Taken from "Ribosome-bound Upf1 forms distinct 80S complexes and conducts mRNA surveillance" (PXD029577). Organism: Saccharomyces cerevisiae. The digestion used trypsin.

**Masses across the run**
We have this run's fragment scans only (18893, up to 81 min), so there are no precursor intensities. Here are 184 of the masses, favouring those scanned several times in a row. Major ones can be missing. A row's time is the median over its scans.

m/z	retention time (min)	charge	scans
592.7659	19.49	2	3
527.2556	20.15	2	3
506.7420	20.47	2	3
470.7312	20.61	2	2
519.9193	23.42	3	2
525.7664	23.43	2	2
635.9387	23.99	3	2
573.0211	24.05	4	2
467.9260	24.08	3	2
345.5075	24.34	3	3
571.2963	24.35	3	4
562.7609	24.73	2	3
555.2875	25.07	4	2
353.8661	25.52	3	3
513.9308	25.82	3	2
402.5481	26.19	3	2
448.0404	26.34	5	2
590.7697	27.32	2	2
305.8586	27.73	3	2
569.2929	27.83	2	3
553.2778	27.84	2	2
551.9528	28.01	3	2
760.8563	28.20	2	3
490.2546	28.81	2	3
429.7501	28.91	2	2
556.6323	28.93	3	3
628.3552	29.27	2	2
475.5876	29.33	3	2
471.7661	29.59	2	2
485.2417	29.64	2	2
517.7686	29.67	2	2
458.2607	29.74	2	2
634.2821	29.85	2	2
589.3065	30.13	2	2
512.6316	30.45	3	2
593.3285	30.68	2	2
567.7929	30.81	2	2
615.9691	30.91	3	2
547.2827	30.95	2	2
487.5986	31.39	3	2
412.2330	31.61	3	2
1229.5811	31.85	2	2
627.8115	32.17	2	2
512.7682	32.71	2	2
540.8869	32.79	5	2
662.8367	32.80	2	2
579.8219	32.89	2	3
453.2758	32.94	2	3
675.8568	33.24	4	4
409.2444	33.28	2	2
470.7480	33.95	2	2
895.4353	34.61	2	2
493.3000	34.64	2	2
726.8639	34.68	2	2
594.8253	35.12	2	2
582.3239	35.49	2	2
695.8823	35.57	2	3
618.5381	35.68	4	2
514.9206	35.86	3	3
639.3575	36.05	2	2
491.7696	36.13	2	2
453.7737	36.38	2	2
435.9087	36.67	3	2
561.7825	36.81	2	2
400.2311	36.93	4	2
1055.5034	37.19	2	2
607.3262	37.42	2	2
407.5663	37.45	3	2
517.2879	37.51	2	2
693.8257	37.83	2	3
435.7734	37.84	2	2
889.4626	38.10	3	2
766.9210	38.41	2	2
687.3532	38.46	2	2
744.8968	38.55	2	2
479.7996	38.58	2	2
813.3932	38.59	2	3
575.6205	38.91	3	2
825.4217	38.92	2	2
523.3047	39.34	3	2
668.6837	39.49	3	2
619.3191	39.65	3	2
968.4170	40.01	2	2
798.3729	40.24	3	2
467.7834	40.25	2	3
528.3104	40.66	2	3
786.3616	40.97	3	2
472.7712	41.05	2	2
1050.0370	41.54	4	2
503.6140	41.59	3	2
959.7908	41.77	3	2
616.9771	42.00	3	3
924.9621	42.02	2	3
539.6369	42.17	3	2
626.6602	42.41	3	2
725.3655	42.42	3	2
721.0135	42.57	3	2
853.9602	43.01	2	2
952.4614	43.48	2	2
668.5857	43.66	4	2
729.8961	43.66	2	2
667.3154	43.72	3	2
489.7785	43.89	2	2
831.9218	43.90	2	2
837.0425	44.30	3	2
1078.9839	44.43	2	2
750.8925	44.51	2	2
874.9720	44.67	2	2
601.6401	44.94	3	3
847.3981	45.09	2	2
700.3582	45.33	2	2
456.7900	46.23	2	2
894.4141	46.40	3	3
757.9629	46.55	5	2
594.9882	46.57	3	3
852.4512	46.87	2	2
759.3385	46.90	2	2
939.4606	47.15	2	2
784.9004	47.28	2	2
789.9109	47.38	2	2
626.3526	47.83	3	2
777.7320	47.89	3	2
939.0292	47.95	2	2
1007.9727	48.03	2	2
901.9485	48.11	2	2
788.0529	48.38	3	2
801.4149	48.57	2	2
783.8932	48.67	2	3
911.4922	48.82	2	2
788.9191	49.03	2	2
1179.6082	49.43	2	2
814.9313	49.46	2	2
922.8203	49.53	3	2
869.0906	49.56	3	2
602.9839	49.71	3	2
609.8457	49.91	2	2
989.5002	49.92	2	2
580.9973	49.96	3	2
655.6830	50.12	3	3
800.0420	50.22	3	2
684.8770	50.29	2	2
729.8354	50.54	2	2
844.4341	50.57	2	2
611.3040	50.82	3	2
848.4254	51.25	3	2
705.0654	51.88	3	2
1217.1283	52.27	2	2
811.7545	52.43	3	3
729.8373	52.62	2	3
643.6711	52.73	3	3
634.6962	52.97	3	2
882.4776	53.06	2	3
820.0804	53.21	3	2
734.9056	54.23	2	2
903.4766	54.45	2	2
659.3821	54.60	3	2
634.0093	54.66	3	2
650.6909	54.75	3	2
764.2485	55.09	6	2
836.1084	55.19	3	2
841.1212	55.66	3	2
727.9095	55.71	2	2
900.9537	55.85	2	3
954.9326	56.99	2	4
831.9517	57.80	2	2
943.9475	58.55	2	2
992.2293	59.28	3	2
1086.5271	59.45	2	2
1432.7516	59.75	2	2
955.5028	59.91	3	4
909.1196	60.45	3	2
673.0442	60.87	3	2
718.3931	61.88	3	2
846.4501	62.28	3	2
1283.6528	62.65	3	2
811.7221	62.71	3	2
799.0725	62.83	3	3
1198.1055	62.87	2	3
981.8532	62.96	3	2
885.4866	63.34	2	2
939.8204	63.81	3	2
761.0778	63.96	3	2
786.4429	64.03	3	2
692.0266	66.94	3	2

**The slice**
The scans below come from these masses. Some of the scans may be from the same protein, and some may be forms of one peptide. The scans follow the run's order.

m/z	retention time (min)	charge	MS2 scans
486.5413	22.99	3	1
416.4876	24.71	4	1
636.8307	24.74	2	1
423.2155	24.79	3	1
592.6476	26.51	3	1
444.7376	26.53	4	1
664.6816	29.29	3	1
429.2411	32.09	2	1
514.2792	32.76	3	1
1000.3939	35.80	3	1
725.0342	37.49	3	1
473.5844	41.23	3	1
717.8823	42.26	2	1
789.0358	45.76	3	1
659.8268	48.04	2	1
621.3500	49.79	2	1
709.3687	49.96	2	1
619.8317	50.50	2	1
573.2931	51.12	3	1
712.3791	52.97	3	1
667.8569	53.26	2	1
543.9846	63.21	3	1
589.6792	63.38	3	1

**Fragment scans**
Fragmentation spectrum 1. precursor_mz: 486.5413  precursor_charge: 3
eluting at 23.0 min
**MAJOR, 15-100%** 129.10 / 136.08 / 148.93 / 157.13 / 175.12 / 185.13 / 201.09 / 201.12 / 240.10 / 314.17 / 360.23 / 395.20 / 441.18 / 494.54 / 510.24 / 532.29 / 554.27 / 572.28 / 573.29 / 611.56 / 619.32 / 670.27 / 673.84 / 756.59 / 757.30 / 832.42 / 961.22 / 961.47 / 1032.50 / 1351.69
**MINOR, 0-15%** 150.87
Peak identities: y1 175.12, y3 395.20, y4 510.24, y5 670.27, y6 757.30, b5 572.28, b4-H2O 441.18, b5-H2O 554.27, imm Y 136.08
Rank 1: HGYTIESC[Carbamidomethyl]DYGR - 99%

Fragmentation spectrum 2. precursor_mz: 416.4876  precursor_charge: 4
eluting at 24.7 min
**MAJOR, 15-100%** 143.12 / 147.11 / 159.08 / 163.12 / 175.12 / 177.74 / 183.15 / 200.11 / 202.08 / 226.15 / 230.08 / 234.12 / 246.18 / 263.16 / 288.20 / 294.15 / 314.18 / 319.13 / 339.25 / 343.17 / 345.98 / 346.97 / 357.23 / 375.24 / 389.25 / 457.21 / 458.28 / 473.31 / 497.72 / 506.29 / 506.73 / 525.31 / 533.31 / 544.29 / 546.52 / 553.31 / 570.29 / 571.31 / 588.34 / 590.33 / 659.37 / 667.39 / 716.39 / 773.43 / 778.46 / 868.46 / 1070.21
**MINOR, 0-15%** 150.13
Peak identities: y1 175.12, y2 288.20, y3 389.25, b3 343.17, b5 553.31, b7 778.46, y8-NH3 868.46, a2 159.08, a5 525.31
Rank 1: GERPIPKPLDGNTLR - 90%

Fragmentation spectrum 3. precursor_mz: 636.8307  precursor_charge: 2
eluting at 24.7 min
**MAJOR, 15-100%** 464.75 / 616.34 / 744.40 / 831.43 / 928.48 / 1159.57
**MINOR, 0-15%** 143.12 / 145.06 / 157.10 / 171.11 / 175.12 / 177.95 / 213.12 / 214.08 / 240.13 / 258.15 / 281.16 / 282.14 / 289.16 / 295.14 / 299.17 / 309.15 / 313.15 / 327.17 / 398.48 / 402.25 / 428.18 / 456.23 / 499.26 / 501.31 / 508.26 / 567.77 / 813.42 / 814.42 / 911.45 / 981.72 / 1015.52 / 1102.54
Peak identities: y1 175.12, y2 289.16, y3 402.25, y4 501.31, y5 616.34, y6 744.40, y7 831.43, y8 928.48, y8 2+ 464.75, y9 1015.52, y9 2+ 508.26, y10 1102.54, y11 1159.57, b2 171.11, b3 258.15, y7-H2O 813.42, y8-NH3 911.45, y8-NH3 2+ 456.23, y9-H2O 2+ 499.26, b3-H2O 240.13, b4-H2O 327.17, a2 143.12, int GS 145.06, int PSQ 313.15, int PSQD 428.18
Rank 1: LGSSPSQDVLNR - 99%

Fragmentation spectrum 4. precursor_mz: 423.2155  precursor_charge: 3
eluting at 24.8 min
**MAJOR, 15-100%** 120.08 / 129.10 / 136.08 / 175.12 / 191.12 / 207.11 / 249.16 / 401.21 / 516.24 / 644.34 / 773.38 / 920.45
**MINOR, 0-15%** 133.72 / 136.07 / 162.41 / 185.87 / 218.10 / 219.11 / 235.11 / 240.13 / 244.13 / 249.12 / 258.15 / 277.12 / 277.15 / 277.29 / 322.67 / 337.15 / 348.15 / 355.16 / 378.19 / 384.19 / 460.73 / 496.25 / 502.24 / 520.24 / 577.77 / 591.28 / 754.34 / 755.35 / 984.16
Peak identities: y1 175.12, y3 401.21, y4 516.24, y5 644.34, y5 2+ 322.67, y6 773.38, y7 920.45, y7 2+ 460.73, y8 2+ 496.25, y9 2+ 577.77, b2 277.15, y3-NH3 384.19, y6-H2O 2+ 378.19, a2 249.16, int AF-CO 191.12, int YA-CO 207.11, int AF 219.11, int YA 235.11, int EK-H2O 240.13, int FE-CO 249.12, int EK 258.15, int FE 277.12, int AFE 348.15, int FEKD 520.24, imm F 120.08, imm Y 136.08
Rank 1: IYAFEKDPER - 99%

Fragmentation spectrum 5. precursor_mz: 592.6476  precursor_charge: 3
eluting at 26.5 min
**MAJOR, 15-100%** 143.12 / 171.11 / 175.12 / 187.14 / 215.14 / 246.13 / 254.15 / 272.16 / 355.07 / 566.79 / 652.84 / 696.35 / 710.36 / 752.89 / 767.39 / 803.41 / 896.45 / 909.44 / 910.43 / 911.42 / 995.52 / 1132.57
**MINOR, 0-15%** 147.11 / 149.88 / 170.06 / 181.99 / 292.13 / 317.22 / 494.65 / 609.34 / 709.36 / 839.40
Peak identities: y1 175.12, y7 896.45, y8 995.52, y9 1132.57, y9 2+ 566.79, y11 2+ 652.84, y12 2+ 696.35, y13 2+ 752.89, y14 2+ 803.41, b2 171.11, b3 272.16, b3-H2O 254.15, a2 143.12, int IT-CO 187.14, int IT 215.14
Rank 1: GITISTAHVEYETAKR - 99%

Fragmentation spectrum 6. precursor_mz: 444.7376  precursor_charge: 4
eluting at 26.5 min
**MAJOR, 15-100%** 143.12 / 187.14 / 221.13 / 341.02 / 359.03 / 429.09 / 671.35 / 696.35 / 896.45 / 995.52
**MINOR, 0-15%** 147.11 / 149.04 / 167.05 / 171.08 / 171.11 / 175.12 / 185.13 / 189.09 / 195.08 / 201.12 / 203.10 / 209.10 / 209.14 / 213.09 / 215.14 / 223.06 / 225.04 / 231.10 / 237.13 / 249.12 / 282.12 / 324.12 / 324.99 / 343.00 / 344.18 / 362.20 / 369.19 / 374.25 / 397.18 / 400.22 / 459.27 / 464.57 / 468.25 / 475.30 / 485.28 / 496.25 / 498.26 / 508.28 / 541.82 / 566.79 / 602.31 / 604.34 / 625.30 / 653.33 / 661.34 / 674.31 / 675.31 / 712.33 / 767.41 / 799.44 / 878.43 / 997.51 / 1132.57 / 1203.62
The same neutral mass as scan 5, in a different charge state and at about the same time. Shared peaks include scan 5's b2, y1, y7, y8, y9, y9 2+ and y12 2+.
Peak identities: y1 175.12, y3 374.25, y4 475.30, y5 604.34, y6 767.41, y7 896.45, y8 995.52, y8 2+ 498.26, y9 1132.57, y9 2+ 566.79, y10 1203.62, y10 2+ 602.31, y12 2+ 696.35, y12 3+ 464.57, b2 171.11, y7-H2O 878.43, a2 143.12, int STAH 397.18
Rank 1: GITISTAHVEYETAKR - 99%

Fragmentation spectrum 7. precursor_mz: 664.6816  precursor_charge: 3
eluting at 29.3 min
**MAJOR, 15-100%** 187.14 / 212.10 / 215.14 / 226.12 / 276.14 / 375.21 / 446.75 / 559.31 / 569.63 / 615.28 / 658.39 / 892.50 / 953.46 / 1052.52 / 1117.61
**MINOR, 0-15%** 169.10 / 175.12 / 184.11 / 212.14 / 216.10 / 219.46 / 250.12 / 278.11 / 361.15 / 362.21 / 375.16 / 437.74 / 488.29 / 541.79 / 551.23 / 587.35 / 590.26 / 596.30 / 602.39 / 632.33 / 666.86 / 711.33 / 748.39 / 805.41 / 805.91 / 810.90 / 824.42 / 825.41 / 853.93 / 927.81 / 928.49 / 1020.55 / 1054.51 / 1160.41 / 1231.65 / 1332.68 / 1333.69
Peak identities: y1 175.12, y4 488.29, y5 587.35, y6 658.39, y8 892.50, y8 2+ 446.75, y9 1020.55, y10 1117.61, y10 2+ 559.31, y11 1231.65, y12 1332.68, y12 2+ 666.86, y13 2+ 748.39, y14 2+ 805.41, y15 2+ 853.93, y15 3+ 569.63, b2 215.14, y8-H2O 2+ 437.74, a2 187.14, int AP 169.10, int PN-CO 184.11, int PN 212.10, int TN 216.10, int PQ 226.12, int NY-CO 250.12, int NY 278.11, y14 2+ iso1 805.91, y12 iso1 1333.69
Rank 1: TLAPNYTNPQPHAVLAER - 99%

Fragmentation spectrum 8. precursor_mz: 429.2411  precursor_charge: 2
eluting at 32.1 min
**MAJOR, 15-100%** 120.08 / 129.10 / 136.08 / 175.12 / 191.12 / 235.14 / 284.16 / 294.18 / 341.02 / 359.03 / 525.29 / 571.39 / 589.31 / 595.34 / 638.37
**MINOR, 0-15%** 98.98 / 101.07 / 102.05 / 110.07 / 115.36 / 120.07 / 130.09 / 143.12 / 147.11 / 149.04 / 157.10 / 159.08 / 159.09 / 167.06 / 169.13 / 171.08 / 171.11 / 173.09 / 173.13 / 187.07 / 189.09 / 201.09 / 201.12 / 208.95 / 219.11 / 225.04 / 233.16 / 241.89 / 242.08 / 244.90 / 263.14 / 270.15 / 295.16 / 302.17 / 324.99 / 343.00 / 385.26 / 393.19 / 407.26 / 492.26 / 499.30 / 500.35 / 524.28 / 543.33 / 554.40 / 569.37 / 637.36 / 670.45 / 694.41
Peak identities: y1 147.11, y2 294.18, y3 407.26, y5 595.34, y6 694.41, b2 263.14, y1-H2O 129.10, y1-NH3 130.09, a2 235.14, int STL-H2O 284.16, int STL 302.17, imm F 120.08, imm Y 136.08
Rank 1: YVSTLFK - 99%

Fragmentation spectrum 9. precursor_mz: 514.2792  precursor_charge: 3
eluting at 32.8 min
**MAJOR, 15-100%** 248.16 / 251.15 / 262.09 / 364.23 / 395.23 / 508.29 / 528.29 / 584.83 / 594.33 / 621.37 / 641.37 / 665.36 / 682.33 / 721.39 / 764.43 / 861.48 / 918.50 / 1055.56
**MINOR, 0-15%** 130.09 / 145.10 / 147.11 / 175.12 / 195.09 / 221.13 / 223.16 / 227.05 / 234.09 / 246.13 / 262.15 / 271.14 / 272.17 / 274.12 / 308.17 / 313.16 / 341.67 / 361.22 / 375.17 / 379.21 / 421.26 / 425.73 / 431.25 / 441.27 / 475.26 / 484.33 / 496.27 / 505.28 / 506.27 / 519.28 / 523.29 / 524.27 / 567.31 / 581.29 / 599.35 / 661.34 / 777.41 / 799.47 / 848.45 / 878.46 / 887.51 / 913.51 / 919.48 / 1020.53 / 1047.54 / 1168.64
Peak identities: y1 175.12, y2 262.15, y3 361.22, y4 508.29, y5 621.37, b3 379.21
Rank 1: QHLIENGQLFVSR - 90%
Further peaks fit a co-eluting peptide: INSIDVPIR (2+, m/z 513.80): y4 484.33, y5 599.35, y7 799.47, y8 913.51

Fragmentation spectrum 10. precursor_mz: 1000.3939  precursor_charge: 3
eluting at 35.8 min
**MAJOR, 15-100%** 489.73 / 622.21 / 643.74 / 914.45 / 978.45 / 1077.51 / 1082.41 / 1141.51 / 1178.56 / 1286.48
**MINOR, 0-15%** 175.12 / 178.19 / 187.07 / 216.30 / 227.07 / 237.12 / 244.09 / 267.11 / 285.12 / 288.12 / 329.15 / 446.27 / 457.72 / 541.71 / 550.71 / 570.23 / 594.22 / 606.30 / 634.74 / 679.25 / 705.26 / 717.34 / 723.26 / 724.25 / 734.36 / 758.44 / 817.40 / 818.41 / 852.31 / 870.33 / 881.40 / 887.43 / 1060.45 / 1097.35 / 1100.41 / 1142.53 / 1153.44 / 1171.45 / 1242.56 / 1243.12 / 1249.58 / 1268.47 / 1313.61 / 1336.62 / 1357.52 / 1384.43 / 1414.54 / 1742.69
Peak identities: b6 717.34, b9 978.45, b9 2+ 489.73
Rank 1: KEESKDSSSSSSSSSSDSSSDEEEEEEK - 60% / something unlisted - 40%

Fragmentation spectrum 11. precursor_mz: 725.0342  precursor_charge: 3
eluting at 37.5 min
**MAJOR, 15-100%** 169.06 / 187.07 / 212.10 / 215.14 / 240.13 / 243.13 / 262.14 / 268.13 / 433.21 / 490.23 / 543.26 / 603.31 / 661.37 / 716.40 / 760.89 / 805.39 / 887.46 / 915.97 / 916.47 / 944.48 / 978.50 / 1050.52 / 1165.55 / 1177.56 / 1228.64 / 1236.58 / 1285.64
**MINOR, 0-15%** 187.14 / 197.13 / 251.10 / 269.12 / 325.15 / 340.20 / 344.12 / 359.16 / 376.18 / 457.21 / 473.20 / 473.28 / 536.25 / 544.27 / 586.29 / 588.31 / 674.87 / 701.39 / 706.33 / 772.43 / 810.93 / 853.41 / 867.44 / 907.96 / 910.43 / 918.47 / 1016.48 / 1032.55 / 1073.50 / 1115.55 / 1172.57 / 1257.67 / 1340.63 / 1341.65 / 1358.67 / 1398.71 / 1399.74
Peak identities: y2 262.14, y3 376.18, y4 433.21, y5 490.23, y6 603.31, y7 716.40, y12 2+ 674.87, y14 2+ 760.89, y16 2+ 867.44, y17 2+ 915.97, y18 2+ 944.48, b2 187.07, y3-NH3 359.16, y5-NH3 473.20, y6-NH3 586.29, y11-NH3 2+ 588.31, b2-H2O 169.06, b3-H2O 268.13, b4-H2O 325.15, b6-H2O 536.25, b12-H2O 1177.56, b13-H2O 1340.63, int PN 212.10, int GPN 269.12, y17 2+ iso1 916.47
Rank 1: EGVGPNVGDRVDYVIIGGNDK - 99%

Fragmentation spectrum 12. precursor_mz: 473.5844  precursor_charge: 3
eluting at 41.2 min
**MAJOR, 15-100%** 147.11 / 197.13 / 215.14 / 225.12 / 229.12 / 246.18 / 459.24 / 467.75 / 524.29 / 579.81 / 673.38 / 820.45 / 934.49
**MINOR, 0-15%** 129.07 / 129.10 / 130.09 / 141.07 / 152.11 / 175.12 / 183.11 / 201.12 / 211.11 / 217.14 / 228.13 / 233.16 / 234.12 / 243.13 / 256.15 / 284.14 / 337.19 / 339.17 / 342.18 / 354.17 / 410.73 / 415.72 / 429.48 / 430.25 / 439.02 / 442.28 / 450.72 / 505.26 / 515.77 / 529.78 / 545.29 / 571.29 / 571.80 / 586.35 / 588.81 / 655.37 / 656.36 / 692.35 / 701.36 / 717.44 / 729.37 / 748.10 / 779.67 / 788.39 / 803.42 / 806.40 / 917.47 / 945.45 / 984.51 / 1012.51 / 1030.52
Peak identities: y1 147.11, y3 430.25, y4 586.35, y5 673.38, y5 2+ 337.19, y6 820.45, y6 2+ 410.73, y7 934.49, y7 2+ 467.75, y8 2+ 524.29, y9 2+ 588.81, b2 243.13, y1-H2O 129.10, y1-NH3 130.09, y5-H2O 655.37, y5-NH3 656.36, y6-NH3 803.42, y7-NH3 917.47, y7-NH3 2+ 459.24, y9-H2O 2+ 579.81, b2-H2O 225.12, b3-H2O 354.17, a2 215.14, int LN 228.13, int PW-CO 256.15, int PW 284.14, int NFSR 505.26
Rank 1: ELELNFSRPWK - 99%

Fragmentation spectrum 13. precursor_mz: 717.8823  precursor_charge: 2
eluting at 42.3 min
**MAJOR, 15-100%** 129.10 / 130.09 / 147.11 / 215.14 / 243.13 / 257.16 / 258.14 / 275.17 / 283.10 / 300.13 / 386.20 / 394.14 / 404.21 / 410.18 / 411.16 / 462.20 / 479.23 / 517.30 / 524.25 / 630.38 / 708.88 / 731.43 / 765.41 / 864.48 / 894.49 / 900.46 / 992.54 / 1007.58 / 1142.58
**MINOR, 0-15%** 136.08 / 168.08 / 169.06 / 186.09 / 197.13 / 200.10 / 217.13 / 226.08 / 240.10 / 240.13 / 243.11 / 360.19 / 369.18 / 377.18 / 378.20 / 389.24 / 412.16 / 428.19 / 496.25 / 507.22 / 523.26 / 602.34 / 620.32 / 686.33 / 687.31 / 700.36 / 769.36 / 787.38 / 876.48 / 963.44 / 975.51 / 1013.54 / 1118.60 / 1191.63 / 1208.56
Peak identities: y1 147.11, y2 275.17, y3 404.21, y4 517.30, y5 630.38, y6 731.43, y7 894.49, y8 1007.58, b2 186.09, b3 300.13, b4 428.19, y1-H2O 129.10, y1-NH3 130.09, y2-H2O 257.16, y2-NH3 258.14, y3-H2O 386.20, y7-H2O 876.48, y9-NH3 1118.60, b2-H2O 168.08, b2-NH3 169.06, b3-NH3 283.10, b4-H2O 410.18, b4-NH3 411.16, b5-H2O 523.26, b5-NH3 524.25, b6-H2O 686.33, b6-NH3 687.31, b7-H2O 787.38, b8-H2O 900.46, b9-H2O 1013.54, b10-H2O 1142.58, prec-H2O 2+ 708.88, int TL-H2O 197.13, int TL 215.14, int NQ 243.11, int LYT-H2O 360.19, int LYT 378.20, imm Y 136.08
Rank 1: QGNQLYTLLEQK - 99%
Further peaks fit a co-eluting peptide: ELAQQVYNVLEK (2+, m/z 717.39): b2 243.13, y3 389.24, y6 765.41, y7 864.48, y8 992.54, y10 1191.63

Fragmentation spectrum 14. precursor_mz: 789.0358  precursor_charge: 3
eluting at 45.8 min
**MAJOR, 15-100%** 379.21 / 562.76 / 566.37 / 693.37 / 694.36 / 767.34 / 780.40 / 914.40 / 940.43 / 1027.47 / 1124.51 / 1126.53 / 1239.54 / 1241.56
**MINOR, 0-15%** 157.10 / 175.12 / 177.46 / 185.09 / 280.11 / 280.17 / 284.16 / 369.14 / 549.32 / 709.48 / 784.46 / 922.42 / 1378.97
Peak identities: y1 175.12, y3 379.21, y5 549.32, y7 693.37, y8 780.40, y9 940.43, y11 1124.51, y11 2+ 562.76, y12 1239.54, b6 767.34, b7 914.40, y9-H2O 922.42, int PS-CO 157.10, int PS 185.09
Rank 1: YKDVTC[Carbamidomethyl]FIVDPSC[Carbamidomethyl]SGSGIFGR - 99%

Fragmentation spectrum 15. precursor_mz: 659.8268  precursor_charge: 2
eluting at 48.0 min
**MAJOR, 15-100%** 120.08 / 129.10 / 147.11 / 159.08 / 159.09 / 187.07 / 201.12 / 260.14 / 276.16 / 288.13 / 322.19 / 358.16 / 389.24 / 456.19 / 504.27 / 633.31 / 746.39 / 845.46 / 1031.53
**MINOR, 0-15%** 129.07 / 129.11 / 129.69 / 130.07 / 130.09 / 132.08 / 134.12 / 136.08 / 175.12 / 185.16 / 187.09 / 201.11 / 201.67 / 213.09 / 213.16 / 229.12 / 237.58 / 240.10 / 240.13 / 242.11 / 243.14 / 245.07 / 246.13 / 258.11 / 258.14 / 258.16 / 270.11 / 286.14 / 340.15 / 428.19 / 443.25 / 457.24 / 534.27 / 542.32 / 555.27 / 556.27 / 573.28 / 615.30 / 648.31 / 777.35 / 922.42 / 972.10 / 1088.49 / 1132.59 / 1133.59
Peak identities: y1 147.11, y2 276.16, y3 389.24, y4 504.27, y5 633.31, y6 746.39, y7 845.46, y8 1031.53, y9 1132.59, b2 187.07, y1-H2O 129.10, y1-NH3 130.09, y2-H2O 258.14, y5-H2O 615.30, b3-H2O 270.11, b4-H2O 456.19, a2 159.08, int VL-CO 185.16, int DI-CO 201.12, int VL 213.16, int DI 229.12, int LE 243.14, int ED 245.07, int LED-H2O 340.15, int LED 358.16, imm W 159.09, y9 iso1 1133.59
Rank 1: DATWVLEDIEK - 99%

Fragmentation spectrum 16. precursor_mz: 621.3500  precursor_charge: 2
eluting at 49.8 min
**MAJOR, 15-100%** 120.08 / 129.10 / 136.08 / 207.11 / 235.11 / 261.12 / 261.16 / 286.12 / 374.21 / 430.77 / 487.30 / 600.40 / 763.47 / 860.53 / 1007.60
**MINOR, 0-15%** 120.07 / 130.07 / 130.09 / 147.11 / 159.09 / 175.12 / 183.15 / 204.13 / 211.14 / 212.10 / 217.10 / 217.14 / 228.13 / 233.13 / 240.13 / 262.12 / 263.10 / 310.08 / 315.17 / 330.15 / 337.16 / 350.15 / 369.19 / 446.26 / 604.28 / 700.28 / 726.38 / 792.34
Peak identities: y1 147.11, y2 261.16, y6 763.47, y7 860.53, y7 2+ 430.77, y8 1007.60, b2 235.11, y1-H2O 129.10, y1-NH3 130.09, b2-H2O 217.10, a2 207.11, int IN 228.13, int PY-CO 233.13, int PY 261.12, int PYL 374.21, int PYLL 487.30, imm F 120.08, imm Y 136.08
Rank 1: AYFPYLLINK - 99%

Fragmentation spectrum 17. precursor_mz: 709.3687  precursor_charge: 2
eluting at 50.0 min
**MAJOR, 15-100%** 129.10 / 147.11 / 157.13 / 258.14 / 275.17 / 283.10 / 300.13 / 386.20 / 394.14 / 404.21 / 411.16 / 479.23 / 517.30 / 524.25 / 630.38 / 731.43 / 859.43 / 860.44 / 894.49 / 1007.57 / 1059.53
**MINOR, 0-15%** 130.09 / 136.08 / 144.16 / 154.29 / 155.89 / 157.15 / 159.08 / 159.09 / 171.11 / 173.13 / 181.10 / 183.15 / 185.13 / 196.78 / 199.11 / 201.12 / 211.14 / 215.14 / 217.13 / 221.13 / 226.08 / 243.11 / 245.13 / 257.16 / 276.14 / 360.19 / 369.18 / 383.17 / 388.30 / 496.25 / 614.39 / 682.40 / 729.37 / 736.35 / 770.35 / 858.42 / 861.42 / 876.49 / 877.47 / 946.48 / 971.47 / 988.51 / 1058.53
Against scan 13, this peptide measures about 17.03 Da lighter. The peaks in common include that scan's y1, y2, y3, y4, y5, y6, y7 and y8. Moved by the same mass: scan 13's b3 to 283.10, b4 to 411.16.
Peak identities: y1 147.11, y2 275.17, y3 404.21, y4 517.30, y5 630.38, y6 731.43, y7 894.49, y8 1007.57, b3 283.10, b4 411.16, b5 524.25, y1-H2O 129.10, y1-NH3 130.09, y2-H2O 257.16, y2-NH3 258.14, y3-H2O 386.20, y7-H2O 876.49, y7-NH3 877.47, b4-NH3 394.14, b7-H2O 770.35, a4 383.17, a5 496.25, int TL 215.14, int NQ 243.11, int GNQ 300.13, imm Y 136.08
Rank 1: [Gln->pyro-Glu]-QGNQLYTLLEQK - 99%

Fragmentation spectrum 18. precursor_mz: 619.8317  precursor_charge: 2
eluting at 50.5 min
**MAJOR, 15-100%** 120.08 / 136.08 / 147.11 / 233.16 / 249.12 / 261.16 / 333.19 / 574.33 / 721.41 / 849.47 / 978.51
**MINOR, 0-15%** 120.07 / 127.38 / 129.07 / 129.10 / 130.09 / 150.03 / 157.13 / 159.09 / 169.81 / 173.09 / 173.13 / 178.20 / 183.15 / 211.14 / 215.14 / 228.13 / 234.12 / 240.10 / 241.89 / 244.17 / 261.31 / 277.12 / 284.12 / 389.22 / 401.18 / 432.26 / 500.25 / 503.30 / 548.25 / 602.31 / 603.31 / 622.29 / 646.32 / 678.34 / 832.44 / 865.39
Peak identities: y1 147.11, y2 333.19, y3 432.26, y4 503.30, y5 574.33, y6 721.41, y7 849.47, y8 978.51, b2 261.16, y1-H2O 129.10, y1-NH3 130.09, y7-NH3 832.44, b4-H2O 500.25, a2 233.16, int FAAV 389.22, imm F 120.08, imm W 159.09
Rank 1: FLEQFAAVWK - 99%

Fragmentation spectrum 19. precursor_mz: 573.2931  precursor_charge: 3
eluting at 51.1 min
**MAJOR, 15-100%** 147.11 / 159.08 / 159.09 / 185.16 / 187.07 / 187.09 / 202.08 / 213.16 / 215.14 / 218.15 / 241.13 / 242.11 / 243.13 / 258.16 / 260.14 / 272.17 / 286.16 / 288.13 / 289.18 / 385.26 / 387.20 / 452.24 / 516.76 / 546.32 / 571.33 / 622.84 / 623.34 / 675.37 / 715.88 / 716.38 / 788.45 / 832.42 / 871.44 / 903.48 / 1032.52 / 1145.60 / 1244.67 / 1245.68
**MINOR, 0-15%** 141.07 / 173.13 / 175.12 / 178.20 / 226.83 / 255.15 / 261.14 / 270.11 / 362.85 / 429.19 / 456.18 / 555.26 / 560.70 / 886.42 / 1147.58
Relative to scan 15, this peptide measures about 399.22 Da heavier. Shared peaks include that scan's b2 and y1. Moved by the same mass: that scan's y2 to 675.37 (y6 here), y3 to 788.45 (y7 here), y4 to 903.48 (y8 here), y5 to 1032.52 (y9 here), y6 to 1145.60 (y10 here).
Peak identities: y1 147.11, y2 218.15, y3 289.18, y5 546.32, y6 675.37, y7 788.45, y8 903.48, y8 2+ 452.24, y9 1032.52, y9 2+ 516.76, y10 1145.60, y11 1244.67, y11 2+ 622.84, y12 2+ 715.88, b2 187.07, b3-H2O 270.11, b4-H2O 456.18, b5-H2O 555.26, a2 159.08, int VL-CO 185.16, int VL 213.16, int LE-CO 215.14, int LE 243.13, int WV-CO 258.16, int TW-CO 260.14, int WV 286.16, int TW 288.13, int TWV 387.20, imm W 159.09, y11 2+ iso1 623.34, y12 2+ iso1 716.38, y11 iso1 1245.68
Rank 1: DATWVLEDIEKEAAK - 99%

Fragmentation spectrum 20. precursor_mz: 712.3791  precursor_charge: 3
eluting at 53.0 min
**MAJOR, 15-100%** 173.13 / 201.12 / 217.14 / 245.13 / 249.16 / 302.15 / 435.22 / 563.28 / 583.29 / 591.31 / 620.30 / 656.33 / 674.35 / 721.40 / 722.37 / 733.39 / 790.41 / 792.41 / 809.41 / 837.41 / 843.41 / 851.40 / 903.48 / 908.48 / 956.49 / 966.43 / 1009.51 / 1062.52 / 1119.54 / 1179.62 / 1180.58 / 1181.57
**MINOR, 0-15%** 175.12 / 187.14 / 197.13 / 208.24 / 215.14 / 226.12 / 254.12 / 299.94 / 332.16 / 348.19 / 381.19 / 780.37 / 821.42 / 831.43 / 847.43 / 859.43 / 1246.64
Peak identities: y4 348.19, y5 435.22, y7 563.28, y8 620.30, y9 733.39, y10 790.41, y11 903.48, y13 1179.62, b7 859.43, b8 956.49, b9 1119.54, a2 249.16, int PPW 381.19, int PPWTT 583.29
Rank 1: YIPPWTTPYIIGIGGASGSGK - 99%

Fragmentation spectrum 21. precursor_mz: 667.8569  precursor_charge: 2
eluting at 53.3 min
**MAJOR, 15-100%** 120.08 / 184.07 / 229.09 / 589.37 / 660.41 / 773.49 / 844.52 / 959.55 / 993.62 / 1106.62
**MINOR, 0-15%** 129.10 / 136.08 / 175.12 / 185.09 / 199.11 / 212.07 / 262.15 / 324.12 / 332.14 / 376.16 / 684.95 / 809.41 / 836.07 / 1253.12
Peak identities: y1 175.12, y2 262.15, y5 589.37, y6 660.41, y7 773.49, y8 844.52, y9 959.55, y10 1106.62, b2 229.09, b3 376.16, b2-NH3 212.07, imm F 120.08
Rank 1: NNFDALATLLSR - 99%

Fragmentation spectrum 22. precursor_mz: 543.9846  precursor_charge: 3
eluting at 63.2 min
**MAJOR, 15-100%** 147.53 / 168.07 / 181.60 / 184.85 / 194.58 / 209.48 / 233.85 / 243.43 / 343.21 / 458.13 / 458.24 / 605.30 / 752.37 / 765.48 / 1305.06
Peak identities: y3 343.21, y4 458.24, y5 605.30, y6 752.37, b8 765.48
Rank 1: LPIALSGLIFFDAPR - 90%

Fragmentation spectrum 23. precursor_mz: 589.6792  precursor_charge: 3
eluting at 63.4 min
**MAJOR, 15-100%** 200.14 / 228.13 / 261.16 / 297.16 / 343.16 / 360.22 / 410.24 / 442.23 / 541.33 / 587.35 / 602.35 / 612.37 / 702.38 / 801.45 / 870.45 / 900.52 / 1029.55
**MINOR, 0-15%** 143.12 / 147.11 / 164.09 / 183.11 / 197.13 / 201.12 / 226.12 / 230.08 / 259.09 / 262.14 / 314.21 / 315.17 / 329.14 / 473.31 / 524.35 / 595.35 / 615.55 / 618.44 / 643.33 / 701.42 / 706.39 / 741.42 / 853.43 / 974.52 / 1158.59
Peak identities: y1 147.11, y2 262.14, y6 602.35, y7 701.42, y10 974.52, y15-H2O 2+ 741.42, a2 143.12
Rank 1: GIPVTLIVDSAVGAVIDK - 90%

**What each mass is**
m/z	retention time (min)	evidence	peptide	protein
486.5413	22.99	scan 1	HGYTIESC[Carbamidomethyl]DYGR	YDL144C
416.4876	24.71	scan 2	GERPIPKPLDGNTLR	GPI16
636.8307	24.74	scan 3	LGSSPSQDVLNR	URK1
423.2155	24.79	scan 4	IYAFEKDPER	RCM1
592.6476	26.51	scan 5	GITISTAHVEYETAKR	TUF1
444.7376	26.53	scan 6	GITISTAHVEYETAKR	TUF1
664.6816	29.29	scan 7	TLAPNYTNPQPHAVLAER	POL3
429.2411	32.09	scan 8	YVSTLFK	POL3
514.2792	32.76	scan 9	QHLIENGQLFVSR	GCN3
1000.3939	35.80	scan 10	KEESKDSSSSSSSSSSDSSSDEEEEEEK (uncertain)	a variant or close relative of NSR1, if the peptide is right
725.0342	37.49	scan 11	EGVGPNVGDRVDYVIIGGNDK	POL3
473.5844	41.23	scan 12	ELELNFSRPWK	KRS1
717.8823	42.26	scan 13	QGNQLYTLLEQK	GCN3
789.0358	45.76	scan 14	YKDVTC[Carbamidomethyl]FIVDPSC[Carbamidomethyl]SGSGIFGR	RCM1
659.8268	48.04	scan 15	DATWVLEDIEK	RCM1
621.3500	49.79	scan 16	AYFPYLLINK	POL3
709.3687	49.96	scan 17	[Gln->pyro-Glu]-QGNQLYTLLEQK	GCN3
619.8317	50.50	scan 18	FLEQFAAVWK	DPB2
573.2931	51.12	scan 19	DATWVLEDIEKEAAK	RCM1
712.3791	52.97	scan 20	YIPPWTTPYIIGIGGASGSGK	URK1
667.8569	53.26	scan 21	NNFDALATLLSR	DPB2
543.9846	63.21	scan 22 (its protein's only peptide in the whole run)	LPIALSGLIFFDAPR	VRG4 (rests on one peptide)
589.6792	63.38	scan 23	GIPVTLIVDSAVGAVIDK	GCN3

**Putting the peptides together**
- Scans 3 and 20: 2 peptides of Uridine kinase (URK1, P27515). These scans cover residues 49-69 and 273-284 of its 501 residues.
- Scans 4, 14, 15 and 19: 4 peptides of 25S rRNA (cytosine(2278)-C(5))-methyltransferase (RCM1, P53972). These scans cover residues 6-20, 276-285 and 318-338 of its 490 residues.
- Scans 7, 8, 11 and 16: 4 peptides of DNA polymerase delta catalytic subunit (POL3, P15436). These scans cover residues 788-794, 804-813, 892-909 and 914-934 of its 1097 residues.
- Scans 9, 13, 17 and 23: 3 peptides of Translation initiation factor eIF2B subunit alpha (GCN3, P14741). These scans cover residues 92-104 and 161-190 of its 305 residues.
- Scans 18 and 21: 2 peptides of DNA polymerase epsilon subunit B (DPB2, P24482). These scans cover residues 62-71 and 460-471 of its 689 residues.